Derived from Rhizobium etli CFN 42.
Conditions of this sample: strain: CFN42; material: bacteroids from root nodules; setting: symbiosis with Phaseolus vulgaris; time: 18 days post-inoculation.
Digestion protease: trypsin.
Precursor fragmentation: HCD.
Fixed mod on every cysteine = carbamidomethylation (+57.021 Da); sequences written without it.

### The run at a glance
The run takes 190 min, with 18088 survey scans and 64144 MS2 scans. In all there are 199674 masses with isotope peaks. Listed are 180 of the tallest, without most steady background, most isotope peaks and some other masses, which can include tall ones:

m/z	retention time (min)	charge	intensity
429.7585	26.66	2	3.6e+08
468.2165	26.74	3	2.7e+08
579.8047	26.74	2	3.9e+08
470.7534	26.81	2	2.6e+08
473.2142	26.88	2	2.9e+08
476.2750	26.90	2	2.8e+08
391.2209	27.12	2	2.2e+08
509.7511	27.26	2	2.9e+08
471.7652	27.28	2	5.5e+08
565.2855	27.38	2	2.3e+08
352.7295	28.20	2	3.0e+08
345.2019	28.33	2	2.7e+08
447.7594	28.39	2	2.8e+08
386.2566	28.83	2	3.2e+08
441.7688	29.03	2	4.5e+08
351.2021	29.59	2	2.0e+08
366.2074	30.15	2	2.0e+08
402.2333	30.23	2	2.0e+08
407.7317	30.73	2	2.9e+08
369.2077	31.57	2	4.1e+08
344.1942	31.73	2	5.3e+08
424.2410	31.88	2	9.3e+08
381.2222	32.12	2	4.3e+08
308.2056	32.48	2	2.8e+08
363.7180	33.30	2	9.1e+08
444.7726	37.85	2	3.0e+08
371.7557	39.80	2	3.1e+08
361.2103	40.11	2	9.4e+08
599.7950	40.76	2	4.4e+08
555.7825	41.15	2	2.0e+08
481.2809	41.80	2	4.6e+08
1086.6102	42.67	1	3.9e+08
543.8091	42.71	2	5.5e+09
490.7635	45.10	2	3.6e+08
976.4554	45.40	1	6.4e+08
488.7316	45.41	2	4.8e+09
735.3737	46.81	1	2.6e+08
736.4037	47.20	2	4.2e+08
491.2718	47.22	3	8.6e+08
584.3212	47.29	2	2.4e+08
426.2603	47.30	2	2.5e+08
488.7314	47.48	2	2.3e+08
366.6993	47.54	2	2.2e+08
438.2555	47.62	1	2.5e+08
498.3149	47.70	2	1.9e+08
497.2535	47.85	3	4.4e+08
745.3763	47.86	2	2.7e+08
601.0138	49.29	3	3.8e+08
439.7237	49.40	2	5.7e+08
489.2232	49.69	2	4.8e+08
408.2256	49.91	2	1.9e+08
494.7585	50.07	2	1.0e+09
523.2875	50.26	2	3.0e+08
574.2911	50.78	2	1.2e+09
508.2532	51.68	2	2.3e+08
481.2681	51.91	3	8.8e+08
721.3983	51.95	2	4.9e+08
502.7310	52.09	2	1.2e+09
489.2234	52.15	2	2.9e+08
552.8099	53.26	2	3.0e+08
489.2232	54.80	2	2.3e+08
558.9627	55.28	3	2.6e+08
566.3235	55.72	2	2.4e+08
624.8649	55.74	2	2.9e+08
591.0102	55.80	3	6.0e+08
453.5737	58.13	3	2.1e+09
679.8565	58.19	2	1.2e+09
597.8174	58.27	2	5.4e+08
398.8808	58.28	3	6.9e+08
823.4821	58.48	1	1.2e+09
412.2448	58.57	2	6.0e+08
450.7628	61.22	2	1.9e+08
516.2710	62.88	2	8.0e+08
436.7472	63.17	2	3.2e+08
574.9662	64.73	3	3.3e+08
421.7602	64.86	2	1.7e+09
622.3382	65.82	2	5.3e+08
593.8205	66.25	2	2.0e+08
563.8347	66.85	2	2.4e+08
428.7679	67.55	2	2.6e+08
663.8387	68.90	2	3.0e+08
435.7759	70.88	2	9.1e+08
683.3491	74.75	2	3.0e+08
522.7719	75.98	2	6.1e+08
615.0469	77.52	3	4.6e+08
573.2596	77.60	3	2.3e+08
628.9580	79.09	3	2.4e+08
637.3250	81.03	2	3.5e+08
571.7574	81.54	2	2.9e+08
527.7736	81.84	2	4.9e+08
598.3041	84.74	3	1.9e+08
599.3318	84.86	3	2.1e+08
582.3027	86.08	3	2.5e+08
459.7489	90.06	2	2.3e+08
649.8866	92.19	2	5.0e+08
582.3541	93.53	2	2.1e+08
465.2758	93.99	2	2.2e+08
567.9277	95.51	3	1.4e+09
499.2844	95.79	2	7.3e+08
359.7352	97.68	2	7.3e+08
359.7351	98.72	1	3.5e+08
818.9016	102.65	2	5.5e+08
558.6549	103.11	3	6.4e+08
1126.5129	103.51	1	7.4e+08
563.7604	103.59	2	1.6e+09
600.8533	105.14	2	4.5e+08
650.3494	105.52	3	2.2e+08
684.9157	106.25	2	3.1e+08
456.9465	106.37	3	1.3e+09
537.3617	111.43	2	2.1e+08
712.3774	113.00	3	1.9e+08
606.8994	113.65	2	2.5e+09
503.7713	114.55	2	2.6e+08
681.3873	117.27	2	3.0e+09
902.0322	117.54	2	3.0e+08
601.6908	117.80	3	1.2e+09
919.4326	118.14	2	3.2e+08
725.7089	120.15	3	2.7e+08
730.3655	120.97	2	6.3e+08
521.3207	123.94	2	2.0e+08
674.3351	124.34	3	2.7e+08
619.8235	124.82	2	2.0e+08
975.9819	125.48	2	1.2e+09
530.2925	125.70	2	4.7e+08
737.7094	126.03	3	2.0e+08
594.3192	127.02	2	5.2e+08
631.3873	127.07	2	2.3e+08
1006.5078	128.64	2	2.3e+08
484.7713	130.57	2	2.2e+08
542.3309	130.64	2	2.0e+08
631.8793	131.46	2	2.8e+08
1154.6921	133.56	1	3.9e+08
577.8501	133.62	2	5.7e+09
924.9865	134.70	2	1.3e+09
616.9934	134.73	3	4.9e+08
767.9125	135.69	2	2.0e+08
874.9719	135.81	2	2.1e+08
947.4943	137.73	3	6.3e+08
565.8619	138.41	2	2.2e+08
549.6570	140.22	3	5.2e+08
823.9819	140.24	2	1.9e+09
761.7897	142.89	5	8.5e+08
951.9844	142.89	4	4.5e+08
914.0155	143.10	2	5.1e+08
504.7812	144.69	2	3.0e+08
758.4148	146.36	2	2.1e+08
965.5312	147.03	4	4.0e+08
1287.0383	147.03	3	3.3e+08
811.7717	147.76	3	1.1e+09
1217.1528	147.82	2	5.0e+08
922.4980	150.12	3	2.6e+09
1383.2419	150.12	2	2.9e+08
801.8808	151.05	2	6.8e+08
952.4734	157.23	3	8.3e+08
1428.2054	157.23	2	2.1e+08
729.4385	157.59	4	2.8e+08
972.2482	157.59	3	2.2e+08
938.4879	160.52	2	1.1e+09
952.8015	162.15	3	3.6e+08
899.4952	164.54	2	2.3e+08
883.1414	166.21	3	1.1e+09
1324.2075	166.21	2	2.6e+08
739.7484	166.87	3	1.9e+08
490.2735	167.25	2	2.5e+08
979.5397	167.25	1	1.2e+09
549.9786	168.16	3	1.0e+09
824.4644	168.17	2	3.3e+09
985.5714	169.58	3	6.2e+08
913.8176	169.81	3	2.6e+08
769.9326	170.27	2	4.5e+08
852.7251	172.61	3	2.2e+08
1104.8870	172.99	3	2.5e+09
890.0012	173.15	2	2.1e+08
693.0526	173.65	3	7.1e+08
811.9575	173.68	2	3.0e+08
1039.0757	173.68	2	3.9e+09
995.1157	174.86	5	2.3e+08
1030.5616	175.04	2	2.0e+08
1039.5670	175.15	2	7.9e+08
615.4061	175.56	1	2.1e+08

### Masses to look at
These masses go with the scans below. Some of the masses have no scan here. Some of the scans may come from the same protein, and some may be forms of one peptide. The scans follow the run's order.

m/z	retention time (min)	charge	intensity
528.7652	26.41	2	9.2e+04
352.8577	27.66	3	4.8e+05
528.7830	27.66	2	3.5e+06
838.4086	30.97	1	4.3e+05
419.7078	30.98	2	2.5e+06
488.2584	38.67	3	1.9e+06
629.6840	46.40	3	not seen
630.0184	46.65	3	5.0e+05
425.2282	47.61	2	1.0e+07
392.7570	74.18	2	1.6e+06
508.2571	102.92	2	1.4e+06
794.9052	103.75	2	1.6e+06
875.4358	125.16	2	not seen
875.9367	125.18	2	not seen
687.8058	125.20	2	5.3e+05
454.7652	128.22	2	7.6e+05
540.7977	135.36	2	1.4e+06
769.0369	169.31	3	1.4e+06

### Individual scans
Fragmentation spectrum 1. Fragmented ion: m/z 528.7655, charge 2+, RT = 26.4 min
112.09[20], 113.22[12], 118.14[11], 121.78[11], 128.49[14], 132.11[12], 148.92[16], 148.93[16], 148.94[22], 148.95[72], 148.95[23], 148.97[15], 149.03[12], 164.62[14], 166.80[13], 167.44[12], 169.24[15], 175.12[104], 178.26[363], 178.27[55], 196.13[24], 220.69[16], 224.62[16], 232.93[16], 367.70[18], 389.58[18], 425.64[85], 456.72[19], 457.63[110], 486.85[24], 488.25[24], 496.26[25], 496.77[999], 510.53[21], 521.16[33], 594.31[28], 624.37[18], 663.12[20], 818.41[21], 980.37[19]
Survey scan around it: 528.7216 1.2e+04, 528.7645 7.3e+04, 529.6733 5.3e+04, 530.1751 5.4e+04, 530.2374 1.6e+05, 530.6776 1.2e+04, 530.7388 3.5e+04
Peptide candidates: unassigned

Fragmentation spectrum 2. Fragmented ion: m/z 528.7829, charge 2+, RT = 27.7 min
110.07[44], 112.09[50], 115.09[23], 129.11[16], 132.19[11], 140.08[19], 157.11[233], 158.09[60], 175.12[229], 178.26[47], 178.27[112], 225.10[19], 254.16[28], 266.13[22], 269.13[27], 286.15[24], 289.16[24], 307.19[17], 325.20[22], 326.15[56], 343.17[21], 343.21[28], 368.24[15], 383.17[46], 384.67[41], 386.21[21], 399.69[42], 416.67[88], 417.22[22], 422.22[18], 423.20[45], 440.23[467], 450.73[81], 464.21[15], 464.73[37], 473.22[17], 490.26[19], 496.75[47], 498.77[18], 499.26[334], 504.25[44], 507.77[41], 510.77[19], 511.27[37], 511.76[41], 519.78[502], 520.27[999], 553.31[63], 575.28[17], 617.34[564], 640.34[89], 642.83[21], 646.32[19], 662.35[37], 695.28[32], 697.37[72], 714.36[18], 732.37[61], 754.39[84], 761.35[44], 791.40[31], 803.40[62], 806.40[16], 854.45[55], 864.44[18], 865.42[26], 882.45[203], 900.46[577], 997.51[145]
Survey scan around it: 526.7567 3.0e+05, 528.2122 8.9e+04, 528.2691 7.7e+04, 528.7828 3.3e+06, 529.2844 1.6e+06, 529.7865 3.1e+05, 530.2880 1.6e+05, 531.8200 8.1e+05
Peptide candidates:
- RPADLSGGQR (prob. 0.99)
From: Iron(III) ABC transporter, ATP-binding protein (afuC2, Q2K6P3)
Fragment assignments: 175.12 -> y1, 417.22 -> y4, 504.25 -> y5, 617.34 -> y6, 732.37 -> y7, 803.40 -> y8, 900.46 -> y9, 450.73 -> y9^2, 254.16 -> b2, 325.20 -> b3, 440.23 -> b4, 553.31 -> b5, 640.34 -> b6, 697.37 -> b7, 754.39 -> b8, 882.45 -> b9, 157.11 -> y1-H2O, 158.09 -> y1-NH3, 286.15 -> y2-NH3, 343.17 -> y3-NH3, 714.36 -> y7-H2O, 307.19 -> b3-H2O, 422.22 -> b4-H2O, 423.20 -> b4-NH3, 864.44 -> b9-H2O, 865.42 -> b9-NH3, 854.45 -> a9, 519.78 -> parent-H2O^2, 520.27 -> parent-NH3^2, 112.09 -> Imm-R-NH3

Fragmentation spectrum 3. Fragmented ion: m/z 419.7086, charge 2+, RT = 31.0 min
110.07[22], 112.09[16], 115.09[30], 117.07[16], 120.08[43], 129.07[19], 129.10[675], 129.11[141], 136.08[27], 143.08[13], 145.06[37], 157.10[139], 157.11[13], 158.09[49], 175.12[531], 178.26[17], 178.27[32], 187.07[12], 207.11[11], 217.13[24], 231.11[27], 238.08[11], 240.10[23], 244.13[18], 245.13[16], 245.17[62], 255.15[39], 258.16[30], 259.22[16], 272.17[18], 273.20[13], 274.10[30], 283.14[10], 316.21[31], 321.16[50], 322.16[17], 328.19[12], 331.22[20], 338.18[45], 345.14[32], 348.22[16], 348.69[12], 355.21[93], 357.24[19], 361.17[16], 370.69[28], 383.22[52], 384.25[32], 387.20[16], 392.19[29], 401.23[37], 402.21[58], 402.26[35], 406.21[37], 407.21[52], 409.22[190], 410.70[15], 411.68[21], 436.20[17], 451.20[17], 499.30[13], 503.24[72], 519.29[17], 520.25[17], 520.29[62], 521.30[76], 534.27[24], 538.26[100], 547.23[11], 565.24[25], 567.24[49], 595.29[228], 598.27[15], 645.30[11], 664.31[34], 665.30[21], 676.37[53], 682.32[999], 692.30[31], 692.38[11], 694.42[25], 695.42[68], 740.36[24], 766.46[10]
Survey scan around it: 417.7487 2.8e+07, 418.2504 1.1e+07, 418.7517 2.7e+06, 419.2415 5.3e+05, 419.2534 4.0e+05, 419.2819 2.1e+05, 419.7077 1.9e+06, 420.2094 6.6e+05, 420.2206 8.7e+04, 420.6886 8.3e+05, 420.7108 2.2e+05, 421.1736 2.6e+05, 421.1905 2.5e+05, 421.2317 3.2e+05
Peptide candidates:
- GVSGEAYR (prob. 0.98)
From: Iron(III) ABC transporter, ATP-binding protein (afuC2, Q2K6P3)
Fragment assignments: 175.12 -> y1, 338.18 -> y2, 409.22 -> y3, 538.26 -> y4, 595.29 -> y5, 682.32 -> y6, 157.10 -> b2, 244.13 -> b3, 157.11 -> y1-H2O, 158.09 -> y1-NH3, 321.16 -> y2-NH3, 392.19 -> y3-NH3, 520.25 -> y4-H2O, 664.31 -> y6-H2O, 665.30 -> y6-NH3, 283.14 -> b4-H2O, 129.10 -> a2, 410.70 -> parent-H2O^2, 117.07 -> internal SG-CO, 145.06 -> internal SG, 187.07 -> internal GE, 274.10 -> internal SGE, 345.14 -> internal SGEA, 112.09 -> Imm-R-NH3, 136.08 -> Imm-Y

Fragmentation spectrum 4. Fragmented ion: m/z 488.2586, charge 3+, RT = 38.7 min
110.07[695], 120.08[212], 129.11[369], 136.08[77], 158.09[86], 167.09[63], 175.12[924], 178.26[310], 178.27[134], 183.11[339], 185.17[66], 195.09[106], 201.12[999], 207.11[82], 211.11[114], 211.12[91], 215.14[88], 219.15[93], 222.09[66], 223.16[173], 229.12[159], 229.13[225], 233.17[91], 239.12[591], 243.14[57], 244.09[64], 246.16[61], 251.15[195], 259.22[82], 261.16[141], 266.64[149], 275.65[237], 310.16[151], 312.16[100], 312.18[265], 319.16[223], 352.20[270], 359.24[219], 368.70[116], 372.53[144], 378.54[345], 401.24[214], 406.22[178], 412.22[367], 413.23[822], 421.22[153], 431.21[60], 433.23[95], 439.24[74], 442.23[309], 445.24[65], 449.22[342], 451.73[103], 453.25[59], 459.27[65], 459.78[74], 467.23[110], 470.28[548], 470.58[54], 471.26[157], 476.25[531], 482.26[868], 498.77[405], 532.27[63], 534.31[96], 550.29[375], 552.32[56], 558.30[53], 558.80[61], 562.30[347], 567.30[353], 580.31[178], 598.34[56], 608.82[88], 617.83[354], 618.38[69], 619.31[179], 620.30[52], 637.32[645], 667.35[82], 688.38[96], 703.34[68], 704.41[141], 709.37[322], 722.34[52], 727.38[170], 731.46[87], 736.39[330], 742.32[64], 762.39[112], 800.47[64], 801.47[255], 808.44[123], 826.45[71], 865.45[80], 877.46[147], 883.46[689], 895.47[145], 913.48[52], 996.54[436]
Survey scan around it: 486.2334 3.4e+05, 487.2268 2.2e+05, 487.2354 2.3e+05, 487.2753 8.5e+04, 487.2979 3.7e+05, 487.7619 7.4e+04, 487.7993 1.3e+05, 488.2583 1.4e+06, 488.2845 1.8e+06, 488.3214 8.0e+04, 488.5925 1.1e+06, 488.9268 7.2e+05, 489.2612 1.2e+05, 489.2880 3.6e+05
Peptide candidates:
- EVTHIFVSHTHR (prob. 0.99)
From: Probable beta-lactamase family protein (RHE_CH01013, Q2KBG2)
Fragment assignments: 175.12 -> y1, 312.18 -> y2, 413.23 -> y3, 550.29 -> y4, 275.65 -> y4^2, 637.32 -> y5, 319.16 -> y5^2, 736.39 -> y6, 368.70 -> y6^2, 883.46 -> y7, 442.23 -> y7^2, 996.54 -> y8, 498.77 -> y8^2, 567.30 -> y9^2, 378.54 -> y9^3, 617.83 -> y10^2, 412.22 -> y10^3, 445.24 -> y11^3, 229.12 -> b2, 467.23 -> b4, 580.31 -> b5, 727.38 -> b6, 826.45 -> b7, 913.48 -> b8, 158.09 -> y1-NH3, 532.27 -> y4-H2O, 266.64 -> y4-H2O^2, 619.31 -> y5-H2O, 310.16 -> y5-H2O^2, 865.45 -> y7-H2O, 433.23 -> y7-H2O^2, 558.30 -> y9-H2O^2, 608.82 -> y10-H2O^2, 211.11 -> b2-H2O, 312.16 -> b3-H2O, 449.22 -> b4-H2O, 562.30 -> b5-H2O, 709.37 -> b6-H2O, 808.44 -> b7-H2O, 895.47 -> b8-H2O, 201.12 -> a2, 552.32 -> a5, 482.26 -> parent-H2O^3, 211.12 -> internal TH-CO, 223.16 -> internal HI-CO, 233.17 -> internal IF-CO, 239.12 -> internal TH, 251.15 -> internal HI, 261.16 -> internal IF, 352.20 -> internal THI, 110.07 -> Imm-H, 120.08 -> Imm-F, 558.80 -> y9-H2O^2 M+1

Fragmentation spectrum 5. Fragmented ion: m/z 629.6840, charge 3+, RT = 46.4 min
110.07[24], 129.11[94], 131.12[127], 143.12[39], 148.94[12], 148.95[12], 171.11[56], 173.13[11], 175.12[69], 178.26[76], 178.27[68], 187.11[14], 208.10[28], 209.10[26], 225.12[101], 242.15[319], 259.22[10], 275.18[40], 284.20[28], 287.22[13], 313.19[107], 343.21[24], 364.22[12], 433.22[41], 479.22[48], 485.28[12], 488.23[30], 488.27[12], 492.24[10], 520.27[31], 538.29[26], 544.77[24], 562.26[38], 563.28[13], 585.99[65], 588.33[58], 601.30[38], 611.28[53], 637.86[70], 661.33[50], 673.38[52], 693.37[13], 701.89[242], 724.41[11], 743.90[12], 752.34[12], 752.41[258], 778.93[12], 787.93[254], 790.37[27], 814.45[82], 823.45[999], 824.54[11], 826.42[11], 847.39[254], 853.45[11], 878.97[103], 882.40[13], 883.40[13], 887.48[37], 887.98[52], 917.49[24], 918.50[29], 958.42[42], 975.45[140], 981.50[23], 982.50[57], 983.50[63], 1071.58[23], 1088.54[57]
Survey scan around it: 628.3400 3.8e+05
Peptide candidates:
- LQAATGAVTVGQGPHRPAR (prob. 0.99)
From: Probable beta-lactamase family protein (RHE_CH01013, Q2KBG2)
Fragment assignments: 175.12 -> y1, 343.21 -> y3, 918.50 -> y8, 488.27 -> y9^2, 588.33 -> y11^2, 637.86 -> y12^2, 673.38 -> y13^2, 701.89 -> y14^2, 752.41 -> y15^2, 787.93 -> y16^2, 823.45 -> y17^2, 887.48 -> y18^2, 242.15 -> b2, 313.19 -> b3, 485.28 -> b5, 693.37 -> y14-NH3^2, 743.90 -> y15-NH3^2, 778.93 -> y16-H2O^2, 814.45 -> y17-H2O^2, 878.97 -> y18-NH3^2, 225.12 -> b2-NH3, 143.12 -> internal AV-CO, 171.11 -> internal AV, 110.07 -> Imm-H, 887.98 -> y18^2 M+1

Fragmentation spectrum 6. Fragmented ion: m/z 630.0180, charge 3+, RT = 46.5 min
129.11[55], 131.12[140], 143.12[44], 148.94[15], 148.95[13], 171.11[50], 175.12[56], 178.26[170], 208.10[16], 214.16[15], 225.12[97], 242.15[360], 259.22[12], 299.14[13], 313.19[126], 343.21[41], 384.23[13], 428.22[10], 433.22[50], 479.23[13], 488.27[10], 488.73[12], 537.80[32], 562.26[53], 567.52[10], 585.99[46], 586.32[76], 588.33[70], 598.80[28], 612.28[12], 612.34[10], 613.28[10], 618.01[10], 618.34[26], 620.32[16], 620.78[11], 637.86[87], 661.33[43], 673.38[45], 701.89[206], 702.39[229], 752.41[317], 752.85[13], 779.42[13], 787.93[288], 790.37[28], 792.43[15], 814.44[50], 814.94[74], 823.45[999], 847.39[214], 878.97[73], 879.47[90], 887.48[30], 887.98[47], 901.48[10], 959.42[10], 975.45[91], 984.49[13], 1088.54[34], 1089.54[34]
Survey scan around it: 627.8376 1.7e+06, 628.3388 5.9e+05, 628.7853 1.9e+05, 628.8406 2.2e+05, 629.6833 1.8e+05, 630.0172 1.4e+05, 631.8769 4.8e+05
Peptide candidates:
- LQAATGAVTVGQGPHRPAR at M+1 (prob. 0.99)
From: Probable beta-lactamase family protein (RHE_CH01013, Q2KBG2)
Fragment assignments: 175.12 -> y1, 343.21 -> y3, 488.27 -> y9^2, 537.80 -> y10^2, 588.33 -> y11^2, 637.86 -> y12^2, 673.38 -> y13^2, 701.89 -> y14^2, 752.41 -> y15^2, 787.93 -> y16^2, 823.45 -> y17^2, 887.48 -> y18^2, 242.15 -> b2, 313.19 -> b3, 384.23 -> b4, 901.48 -> y8-NH3, 779.42 -> y16-NH3^2, 814.44 -> y17-H2O^2, 814.94 -> y17-NH3^2, 878.97 -> y18-NH3^2, 225.12 -> b2-NH3, 214.16 -> a2, 143.12 -> internal AV-CO, 171.11 -> internal AV, 702.39 -> y14^2 M+1, 879.47 -> y18-NH3^2 M+1, 887.98 -> y18^2 M+1

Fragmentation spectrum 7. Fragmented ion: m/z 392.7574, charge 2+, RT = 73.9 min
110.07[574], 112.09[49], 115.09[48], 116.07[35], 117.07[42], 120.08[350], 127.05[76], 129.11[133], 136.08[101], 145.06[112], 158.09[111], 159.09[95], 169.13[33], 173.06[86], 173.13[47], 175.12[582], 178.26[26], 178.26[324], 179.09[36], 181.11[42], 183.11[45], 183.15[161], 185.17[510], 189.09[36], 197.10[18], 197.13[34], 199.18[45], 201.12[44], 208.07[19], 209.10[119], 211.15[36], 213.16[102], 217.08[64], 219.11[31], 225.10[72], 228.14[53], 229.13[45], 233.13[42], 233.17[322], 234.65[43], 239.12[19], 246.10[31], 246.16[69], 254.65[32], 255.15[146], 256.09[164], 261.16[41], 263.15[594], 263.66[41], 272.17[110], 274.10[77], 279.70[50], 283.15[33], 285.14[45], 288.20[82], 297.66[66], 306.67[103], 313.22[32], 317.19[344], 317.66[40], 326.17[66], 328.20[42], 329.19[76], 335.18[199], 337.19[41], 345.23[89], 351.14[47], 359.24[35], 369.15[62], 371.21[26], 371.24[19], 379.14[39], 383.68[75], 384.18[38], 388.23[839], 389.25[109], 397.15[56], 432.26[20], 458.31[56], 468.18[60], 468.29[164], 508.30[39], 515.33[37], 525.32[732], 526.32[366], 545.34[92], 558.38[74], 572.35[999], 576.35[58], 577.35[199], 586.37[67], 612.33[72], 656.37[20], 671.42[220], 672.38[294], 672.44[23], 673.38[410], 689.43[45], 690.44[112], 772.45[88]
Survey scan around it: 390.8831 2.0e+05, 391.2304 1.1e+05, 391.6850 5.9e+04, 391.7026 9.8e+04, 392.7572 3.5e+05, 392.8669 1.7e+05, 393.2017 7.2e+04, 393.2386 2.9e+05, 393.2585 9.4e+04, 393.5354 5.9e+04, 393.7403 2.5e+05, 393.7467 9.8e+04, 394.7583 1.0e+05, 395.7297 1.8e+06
Peptide candidates:
- IVGGLIGR (prob. 0.65)
- LVNAVLR (prob. 0.10)
- LVQVVAR (prob. 0.10)
From: Iron(III) ABC transporter, ATP-binding protein (afuC2, Q2K6P3), if the peptide is right
Fragment assignments (first sequence): 175.12 -> y1, 345.23 -> y3, 458.31 -> y4, 515.33 -> y5, 572.35 -> y6, 671.42 -> y7, 213.16 -> b2, 158.09 -> y1-NH3, 328.20 -> y3-NH3, 185.17 -> a2, 228.14 -> internal GGL, 112.09 -> Imm-R-NH3

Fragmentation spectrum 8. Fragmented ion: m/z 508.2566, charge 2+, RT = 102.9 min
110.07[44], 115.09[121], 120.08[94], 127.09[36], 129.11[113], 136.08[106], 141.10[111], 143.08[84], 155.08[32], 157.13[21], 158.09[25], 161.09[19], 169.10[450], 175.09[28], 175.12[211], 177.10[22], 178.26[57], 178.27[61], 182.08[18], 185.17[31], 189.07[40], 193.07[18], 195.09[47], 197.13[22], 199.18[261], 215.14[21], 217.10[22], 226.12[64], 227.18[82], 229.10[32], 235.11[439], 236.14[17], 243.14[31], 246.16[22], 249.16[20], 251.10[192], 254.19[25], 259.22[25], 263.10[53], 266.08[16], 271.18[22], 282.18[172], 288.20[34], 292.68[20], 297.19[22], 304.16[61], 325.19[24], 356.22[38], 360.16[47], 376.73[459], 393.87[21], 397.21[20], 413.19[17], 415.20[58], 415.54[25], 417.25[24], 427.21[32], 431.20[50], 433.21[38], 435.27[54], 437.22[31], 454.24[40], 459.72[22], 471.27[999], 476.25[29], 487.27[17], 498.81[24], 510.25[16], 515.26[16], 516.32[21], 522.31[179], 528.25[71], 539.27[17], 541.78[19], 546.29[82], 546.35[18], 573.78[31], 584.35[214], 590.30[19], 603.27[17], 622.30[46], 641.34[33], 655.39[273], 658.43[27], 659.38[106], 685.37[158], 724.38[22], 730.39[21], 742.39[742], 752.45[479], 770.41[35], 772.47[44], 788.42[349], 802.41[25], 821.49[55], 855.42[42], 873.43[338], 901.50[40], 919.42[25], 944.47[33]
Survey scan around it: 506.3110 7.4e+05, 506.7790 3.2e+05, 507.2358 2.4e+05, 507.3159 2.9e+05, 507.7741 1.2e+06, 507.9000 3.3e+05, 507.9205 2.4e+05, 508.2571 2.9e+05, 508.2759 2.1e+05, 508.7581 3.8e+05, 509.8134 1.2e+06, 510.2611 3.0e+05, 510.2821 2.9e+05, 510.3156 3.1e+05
Peptide candidates:
- AAMGYSFLR (prob. 0.99)
From: Peptidase protein (RHE_CH01459, Q2KA74)
Fragment assignments: 175.12 -> y1, 288.20 -> y2, 435.27 -> y3, 522.31 -> y4, 685.37 -> y5, 742.39 -> y6, 873.43 -> y7, 437.22 -> y7^2, 944.47 -> y8, 143.08 -> b2, 158.09 -> y1-NH3, 271.18 -> y2-NH3, 724.38 -> y6-H2O, 855.42 -> y7-H2O, 115.09 -> a2, 120.08 -> Imm-F, 136.08 -> Imm-Y
Another precursor seems to contribute: DFPAIPQAR/2 at m/z 507.77, with 246.16 -> y2, 263.10 -> b2, 360.16 -> b3, 431.20 -> b4, 471.27 -> y4, 584.35 -> y5, 655.39 -> y6, 752.45 -> y7

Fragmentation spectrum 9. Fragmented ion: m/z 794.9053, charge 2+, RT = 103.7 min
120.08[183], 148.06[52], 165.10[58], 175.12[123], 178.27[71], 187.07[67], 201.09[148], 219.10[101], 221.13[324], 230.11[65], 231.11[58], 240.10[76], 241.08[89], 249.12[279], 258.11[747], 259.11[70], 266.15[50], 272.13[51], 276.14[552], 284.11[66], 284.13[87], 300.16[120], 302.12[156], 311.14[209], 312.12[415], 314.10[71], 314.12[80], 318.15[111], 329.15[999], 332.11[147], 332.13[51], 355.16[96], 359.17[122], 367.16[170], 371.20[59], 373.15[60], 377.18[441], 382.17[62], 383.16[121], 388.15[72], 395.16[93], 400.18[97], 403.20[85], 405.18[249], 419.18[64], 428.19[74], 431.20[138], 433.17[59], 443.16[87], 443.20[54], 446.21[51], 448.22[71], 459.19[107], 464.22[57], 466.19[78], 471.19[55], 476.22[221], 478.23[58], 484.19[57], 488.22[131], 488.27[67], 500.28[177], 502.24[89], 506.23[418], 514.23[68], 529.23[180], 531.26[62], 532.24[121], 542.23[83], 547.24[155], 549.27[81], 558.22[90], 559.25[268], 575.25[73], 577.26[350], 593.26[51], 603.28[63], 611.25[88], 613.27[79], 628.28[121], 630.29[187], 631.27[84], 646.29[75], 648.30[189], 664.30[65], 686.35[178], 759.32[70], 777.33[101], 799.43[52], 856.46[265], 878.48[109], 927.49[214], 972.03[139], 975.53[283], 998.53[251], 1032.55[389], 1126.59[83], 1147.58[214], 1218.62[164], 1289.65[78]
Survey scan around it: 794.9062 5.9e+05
Peptide candidates:
- GEIAADGPPSLAATYR (prob. 0.90)
From: Probable beta-lactamase family protein (RHE_CH01013, Q2KBG2)
Fragment assignments: 175.12 -> y1, 878.48 -> y8, 975.53 -> y9, 488.27 -> y9^2, 1032.55 -> y10, 1147.58 -> y11, 1218.62 -> y12, 1289.65 -> y13, 187.07 -> b2, 300.16 -> b3, 371.20 -> b4

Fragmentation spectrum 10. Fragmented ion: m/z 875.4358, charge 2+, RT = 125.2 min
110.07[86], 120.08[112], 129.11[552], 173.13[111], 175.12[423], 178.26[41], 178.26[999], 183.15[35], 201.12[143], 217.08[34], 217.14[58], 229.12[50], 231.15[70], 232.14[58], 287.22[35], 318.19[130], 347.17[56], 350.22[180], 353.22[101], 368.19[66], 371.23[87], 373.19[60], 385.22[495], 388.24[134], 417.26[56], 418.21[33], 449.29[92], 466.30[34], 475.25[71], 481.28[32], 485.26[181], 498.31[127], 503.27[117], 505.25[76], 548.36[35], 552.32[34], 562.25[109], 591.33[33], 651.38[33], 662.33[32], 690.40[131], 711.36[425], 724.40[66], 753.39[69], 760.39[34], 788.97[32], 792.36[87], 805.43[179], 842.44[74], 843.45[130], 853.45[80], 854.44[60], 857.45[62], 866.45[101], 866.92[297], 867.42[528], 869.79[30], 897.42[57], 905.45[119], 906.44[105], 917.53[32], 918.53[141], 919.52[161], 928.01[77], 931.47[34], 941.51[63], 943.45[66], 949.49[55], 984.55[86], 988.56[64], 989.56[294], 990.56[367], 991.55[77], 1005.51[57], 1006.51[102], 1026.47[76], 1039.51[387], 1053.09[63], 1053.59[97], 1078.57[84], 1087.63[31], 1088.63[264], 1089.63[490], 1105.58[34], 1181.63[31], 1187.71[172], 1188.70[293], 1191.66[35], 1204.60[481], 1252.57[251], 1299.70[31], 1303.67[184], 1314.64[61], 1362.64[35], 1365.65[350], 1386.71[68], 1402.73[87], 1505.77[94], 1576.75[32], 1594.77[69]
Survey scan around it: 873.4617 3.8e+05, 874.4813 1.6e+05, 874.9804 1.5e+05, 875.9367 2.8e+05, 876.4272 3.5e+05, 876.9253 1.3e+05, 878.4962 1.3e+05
Peptide candidates:
- RIDLPEEADFQFNR (prob. 0.99)
From: Peptidase protein (RHE_CH01459, Q2KA74)
Fragment assignments: 175.12 -> y1, 711.36 -> y5, 897.42 -> y7, 1026.47 -> y8, 1252.57 -> y10, 1365.65 -> y11, 385.22 -> b3, 498.31 -> b4, 724.40 -> b6, 853.45 -> b7, 1039.51 -> b9, 1314.64 -> b11, 1576.75 -> y13-NH3, 368.19 -> b3-NH3, 481.28 -> b4-NH3, 866.92 -> parent-NH3^2, 120.08 -> Imm-F, 867.42 -> parent-NH3^2 M+1

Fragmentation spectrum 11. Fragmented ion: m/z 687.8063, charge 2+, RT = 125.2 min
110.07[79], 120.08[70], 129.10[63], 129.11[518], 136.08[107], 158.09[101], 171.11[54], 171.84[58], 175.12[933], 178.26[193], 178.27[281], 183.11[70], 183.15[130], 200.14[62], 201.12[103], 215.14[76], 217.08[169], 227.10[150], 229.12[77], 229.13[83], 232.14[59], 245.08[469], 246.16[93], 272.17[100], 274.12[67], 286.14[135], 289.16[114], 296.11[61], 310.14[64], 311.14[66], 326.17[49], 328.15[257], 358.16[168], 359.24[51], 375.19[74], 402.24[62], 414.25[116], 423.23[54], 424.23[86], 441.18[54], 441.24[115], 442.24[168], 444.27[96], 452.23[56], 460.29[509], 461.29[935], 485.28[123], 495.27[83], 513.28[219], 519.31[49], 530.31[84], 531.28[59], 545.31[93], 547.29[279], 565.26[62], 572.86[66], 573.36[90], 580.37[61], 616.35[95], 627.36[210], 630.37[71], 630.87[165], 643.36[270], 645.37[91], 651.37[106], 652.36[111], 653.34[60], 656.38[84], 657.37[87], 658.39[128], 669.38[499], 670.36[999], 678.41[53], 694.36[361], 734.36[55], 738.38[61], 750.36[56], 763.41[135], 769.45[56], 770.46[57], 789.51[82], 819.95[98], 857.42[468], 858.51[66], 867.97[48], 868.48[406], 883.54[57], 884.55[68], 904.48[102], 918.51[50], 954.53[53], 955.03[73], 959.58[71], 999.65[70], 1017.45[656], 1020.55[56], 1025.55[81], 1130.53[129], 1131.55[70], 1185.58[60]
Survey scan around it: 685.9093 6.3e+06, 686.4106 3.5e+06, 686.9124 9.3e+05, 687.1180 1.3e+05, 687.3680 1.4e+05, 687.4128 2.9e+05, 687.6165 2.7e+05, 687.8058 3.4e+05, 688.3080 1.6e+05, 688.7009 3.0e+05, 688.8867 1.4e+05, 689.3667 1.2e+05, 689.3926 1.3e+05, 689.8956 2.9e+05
Peptide candidates:
- DEICYFGSIDR (prob. 0.98)
From: Peptidase protein (RHE_CH01459, Q2KA74)
Fragment assignments: 175.12 -> y1, 547.29 -> y5, 694.36 -> y6, 857.42 -> y7, 1017.45 -> y8, 1130.53 -> y9, 245.08 -> b2, 358.16 -> b3, 158.09 -> y1-NH3, 217.08 -> a2, 120.08 -> Imm-F, 136.08 -> Imm-Y

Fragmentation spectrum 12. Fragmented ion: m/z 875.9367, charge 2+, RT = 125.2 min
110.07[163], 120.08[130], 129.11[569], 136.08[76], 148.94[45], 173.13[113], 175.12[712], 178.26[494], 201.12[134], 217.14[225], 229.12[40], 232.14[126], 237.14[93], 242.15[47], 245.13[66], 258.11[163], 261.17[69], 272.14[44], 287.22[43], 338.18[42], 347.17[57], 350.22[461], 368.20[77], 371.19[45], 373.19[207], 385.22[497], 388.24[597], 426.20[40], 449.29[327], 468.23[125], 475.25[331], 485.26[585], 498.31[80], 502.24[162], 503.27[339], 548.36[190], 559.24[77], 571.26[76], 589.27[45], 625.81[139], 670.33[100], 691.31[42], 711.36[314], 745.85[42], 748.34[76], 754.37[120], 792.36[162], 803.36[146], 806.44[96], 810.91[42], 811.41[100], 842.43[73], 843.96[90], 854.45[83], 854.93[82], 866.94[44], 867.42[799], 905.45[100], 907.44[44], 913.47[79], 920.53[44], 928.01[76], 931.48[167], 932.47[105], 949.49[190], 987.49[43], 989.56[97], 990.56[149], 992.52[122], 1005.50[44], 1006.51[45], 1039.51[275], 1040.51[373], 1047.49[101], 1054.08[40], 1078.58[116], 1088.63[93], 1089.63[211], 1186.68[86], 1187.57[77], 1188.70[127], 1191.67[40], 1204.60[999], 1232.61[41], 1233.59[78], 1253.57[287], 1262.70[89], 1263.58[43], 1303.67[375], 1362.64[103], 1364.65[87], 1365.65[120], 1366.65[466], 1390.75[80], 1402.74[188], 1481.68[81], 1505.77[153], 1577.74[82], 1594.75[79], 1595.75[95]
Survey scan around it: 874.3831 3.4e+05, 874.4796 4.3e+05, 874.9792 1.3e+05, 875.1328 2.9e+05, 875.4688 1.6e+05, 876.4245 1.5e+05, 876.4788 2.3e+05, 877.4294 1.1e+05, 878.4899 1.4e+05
Peptide candidates:
- MLQESVDALFDNGRR (prob. 0.80)
From: DNA-directed RNA polymerase subunit beta' (rpoC, Q2K9M3), if the peptide is right
Fragment assignments: 175.12 -> y1, 388.24 -> y3, 245.13 -> b2, 373.19 -> b3, 502.24 -> b4, 589.27 -> b5, 803.36 -> b7, 987.49 -> b9, 485.26 -> y4-NH3, 931.48 -> y8-NH3, 1232.61 -> y11-NH3, 571.26 -> b5-H2O, 670.33 -> b6-H2O, 217.14 -> a2, 866.94 -> parent-H2O^2, 867.42 -> parent-NH3^2, 371.19 -> internal LQE, 120.08 -> Imm-F

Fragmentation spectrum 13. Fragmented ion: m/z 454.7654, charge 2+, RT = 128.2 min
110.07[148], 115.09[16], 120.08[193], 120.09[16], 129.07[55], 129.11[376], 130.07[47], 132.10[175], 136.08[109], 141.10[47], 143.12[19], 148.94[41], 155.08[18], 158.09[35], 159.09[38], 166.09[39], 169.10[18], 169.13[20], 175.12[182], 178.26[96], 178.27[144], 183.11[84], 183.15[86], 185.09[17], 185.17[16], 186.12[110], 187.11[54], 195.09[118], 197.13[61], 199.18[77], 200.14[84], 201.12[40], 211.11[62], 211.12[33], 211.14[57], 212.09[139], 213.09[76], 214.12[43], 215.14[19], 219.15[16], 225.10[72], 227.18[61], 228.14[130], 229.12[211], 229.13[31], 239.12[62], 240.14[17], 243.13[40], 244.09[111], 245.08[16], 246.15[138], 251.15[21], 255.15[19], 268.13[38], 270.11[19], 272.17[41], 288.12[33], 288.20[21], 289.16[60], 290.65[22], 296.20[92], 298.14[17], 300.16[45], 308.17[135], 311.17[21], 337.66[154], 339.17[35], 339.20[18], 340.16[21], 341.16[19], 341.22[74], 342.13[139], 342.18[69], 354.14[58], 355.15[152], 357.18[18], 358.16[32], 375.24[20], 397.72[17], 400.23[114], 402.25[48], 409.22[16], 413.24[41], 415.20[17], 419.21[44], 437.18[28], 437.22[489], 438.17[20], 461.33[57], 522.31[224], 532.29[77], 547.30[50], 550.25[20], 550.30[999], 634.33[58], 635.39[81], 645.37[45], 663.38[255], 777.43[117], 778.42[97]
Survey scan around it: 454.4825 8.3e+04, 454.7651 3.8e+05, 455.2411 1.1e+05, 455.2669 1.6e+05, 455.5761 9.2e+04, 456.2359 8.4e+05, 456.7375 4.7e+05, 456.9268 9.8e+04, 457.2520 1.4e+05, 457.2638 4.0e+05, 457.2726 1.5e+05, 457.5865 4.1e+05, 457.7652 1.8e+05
Peptide candidates:
- HGIEILNI (prob. 0.99)
From: Hypothetical conserved protein (RHE_PE00379, Q2K120)
Fragment assignments: 132.10 -> y1, 246.15 -> y2, 195.09 -> b2, 308.17 -> b3, 437.22 -> b4, 550.30 -> b5, 663.38 -> b6, 777.43 -> b7, 228.14 -> y2-H2O, 229.12 -> y2-NH3, 341.22 -> y3-H2O, 419.21 -> b4-H2O, 532.29 -> b5-H2O, 645.37 -> b6-H2O, 409.22 -> a4, 522.31 -> a5, 635.39 -> a6, 300.16 -> internal GIE, 413.24 -> internal GIEI, 110.07 -> Imm-H

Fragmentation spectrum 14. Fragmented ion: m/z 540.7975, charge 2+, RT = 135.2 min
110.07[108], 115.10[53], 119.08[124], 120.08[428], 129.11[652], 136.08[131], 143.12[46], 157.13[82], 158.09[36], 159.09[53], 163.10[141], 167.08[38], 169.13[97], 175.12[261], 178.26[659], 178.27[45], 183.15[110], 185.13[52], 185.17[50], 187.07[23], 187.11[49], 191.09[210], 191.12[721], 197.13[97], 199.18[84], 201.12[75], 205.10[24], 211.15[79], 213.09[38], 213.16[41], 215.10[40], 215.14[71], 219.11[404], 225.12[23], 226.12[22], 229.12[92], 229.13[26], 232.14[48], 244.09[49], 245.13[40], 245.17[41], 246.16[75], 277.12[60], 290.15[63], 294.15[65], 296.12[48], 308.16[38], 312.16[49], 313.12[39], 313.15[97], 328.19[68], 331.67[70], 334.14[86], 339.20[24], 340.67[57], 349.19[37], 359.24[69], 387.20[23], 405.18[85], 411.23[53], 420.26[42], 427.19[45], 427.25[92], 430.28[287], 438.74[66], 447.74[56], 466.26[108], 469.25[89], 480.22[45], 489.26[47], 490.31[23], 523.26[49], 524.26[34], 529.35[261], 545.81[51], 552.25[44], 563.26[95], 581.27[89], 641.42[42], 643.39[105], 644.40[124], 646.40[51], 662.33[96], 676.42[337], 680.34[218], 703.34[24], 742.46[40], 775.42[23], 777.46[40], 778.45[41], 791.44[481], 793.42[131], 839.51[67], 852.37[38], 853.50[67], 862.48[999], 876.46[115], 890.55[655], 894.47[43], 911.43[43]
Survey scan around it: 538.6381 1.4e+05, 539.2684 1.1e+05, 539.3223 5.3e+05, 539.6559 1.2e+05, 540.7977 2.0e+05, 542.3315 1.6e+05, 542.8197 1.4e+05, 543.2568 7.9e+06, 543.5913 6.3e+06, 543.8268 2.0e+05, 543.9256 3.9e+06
Peptide candidates:
- AFADFVAIAR (prob. 0.99)
From: Peptidase protein (RHE_CH01459, Q2KA74)
Fragment assignments: 175.12 -> y1, 246.16 -> y2, 359.24 -> y3, 430.28 -> y4, 529.35 -> y5, 676.42 -> y6, 791.44 -> y7, 862.48 -> y8, 219.11 -> b2, 290.15 -> b3, 405.18 -> b4, 552.25 -> b5, 158.09 -> y1-NH3, 229.13 -> y2-NH3, 191.12 -> a2, 524.26 -> a5, 334.14 -> internal FAD, 120.08 -> Imm-F

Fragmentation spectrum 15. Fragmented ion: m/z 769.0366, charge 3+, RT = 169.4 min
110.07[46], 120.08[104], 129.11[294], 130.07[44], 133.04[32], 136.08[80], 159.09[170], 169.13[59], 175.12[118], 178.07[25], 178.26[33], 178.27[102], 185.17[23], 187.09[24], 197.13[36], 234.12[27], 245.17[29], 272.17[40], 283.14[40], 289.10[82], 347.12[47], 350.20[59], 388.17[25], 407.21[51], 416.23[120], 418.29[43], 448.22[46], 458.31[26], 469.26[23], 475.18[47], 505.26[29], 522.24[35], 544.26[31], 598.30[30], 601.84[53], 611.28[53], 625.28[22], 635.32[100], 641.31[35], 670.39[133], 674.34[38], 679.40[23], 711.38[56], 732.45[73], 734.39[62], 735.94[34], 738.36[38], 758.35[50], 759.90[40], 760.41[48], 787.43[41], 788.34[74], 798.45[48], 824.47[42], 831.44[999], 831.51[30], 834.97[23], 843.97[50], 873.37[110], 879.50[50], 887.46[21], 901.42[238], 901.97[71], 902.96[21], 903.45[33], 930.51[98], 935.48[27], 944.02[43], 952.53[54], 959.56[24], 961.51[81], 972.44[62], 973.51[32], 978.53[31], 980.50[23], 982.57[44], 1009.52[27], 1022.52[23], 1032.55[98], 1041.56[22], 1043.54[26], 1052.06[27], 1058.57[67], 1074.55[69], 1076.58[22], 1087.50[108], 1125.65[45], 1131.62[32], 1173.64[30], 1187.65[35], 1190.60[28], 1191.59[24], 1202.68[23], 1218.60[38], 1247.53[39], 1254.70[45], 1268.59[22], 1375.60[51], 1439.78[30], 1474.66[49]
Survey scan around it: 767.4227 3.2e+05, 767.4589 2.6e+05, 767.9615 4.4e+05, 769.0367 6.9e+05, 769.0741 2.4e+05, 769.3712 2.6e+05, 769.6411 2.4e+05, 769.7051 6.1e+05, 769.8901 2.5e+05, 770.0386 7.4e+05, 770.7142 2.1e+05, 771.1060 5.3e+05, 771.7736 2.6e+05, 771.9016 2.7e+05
Peptide candidates:
- YPHDFGAIWCQVPVLDMTR (prob. 0.99)
From: Peptidase protein (RHE_CH01459, Q2KA74)
Fragment assignments: 175.12 -> y1, 407.21 -> y3, 522.24 -> y4, 635.32 -> y5, 734.39 -> y6, 831.44 -> y7, 416.23 -> y7^2, 930.51 -> y8, 1058.57 -> y9, 1218.60 -> y10, 788.34 -> b7, 901.42 -> b8, 1087.50 -> b9, 544.26 -> b9^2, 1247.53 -> b10, 1375.60 -> b11, 1474.66 -> b12, 169.13 -> internal VP-CO, 197.13 -> internal VP, 289.10 -> internal CQ, 347.12 -> internal WC, 388.17 -> internal CQV, 475.18 -> internal WCQ, 625.28 -> internal PHDFGA, 110.07 -> Imm-H, 120.08 -> Imm-F, 133.04 -> Imm-C(cam), 136.08 -> Imm-Y, 159.09 -> Imm-W

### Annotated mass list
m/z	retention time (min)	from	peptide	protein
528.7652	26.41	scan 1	not assigned	-
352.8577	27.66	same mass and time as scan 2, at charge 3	RPADLSGGQR	afuC2
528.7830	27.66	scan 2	RPADLSGGQR	afuC2
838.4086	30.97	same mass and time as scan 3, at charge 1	GVSGEAYR	afuC2
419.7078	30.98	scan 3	GVSGEAYR	afuC2
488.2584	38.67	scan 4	EVTHIFVSHTHR	Probable beta-lactamase family protein (Q2KBG2)
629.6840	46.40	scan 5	LQAATGAVTVGQGPHRPAR	Probable beta-lactamase family protein (Q2KBG2)
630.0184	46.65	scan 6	LQAATGAVTVGQGPHRPAR at M+1	Probable beta-lactamase family protein (Q2KBG2)
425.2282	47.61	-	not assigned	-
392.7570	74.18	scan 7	IVGGLIGR (uncertain)	afuC2, if the peptide is right
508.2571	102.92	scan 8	AAMGYSFLR	Peptidase protein (Q2KA74)
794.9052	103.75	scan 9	GEIAADGPPSLAATYR	Probable beta-lactamase family protein (Q2KBG2)
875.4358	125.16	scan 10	RIDLPEEADFQFNR	Peptidase protein (Q2KA74)
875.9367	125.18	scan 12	MLQESVDALFDNGRR (uncertain)	rpoC, if the peptide is right
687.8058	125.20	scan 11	DEICYFGSIDR	Peptidase protein (Q2KA74)
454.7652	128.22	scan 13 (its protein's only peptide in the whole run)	HGIEILNI	Hypothetical conserved protein (Q2K120) (rests on one peptide)
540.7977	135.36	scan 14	AFADFVAIAR	Peptidase protein (Q2KA74)
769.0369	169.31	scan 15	YPHDFGAIWCQVPVLDMTR	Peptidase protein (Q2KA74)

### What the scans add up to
- Scans 2 and 3: 2 peptides of Iron(III) ABC transporter, ATP-binding protein (afuC2, Q2K6P3). These scans cover residues 109-116 and 135-144 of its 300 residues. Scan 7 may belong here too.
- Scans 4, 5, 6 and 9: 3 peptides of Probable beta-lactamase family protein (RHE_CH01013, Q2KBG2). These scans cover residues 89-100, 109-127 and 300-315 of its 317 residues.
- Scans 8, 10, 11, 14 and 15: 5 peptides of Peptidase protein (RHE_CH01459, Q2KA74). These scans cover residues 165-175, 256-269, 509-518, 550-568 and 667-675 of its 680 residues.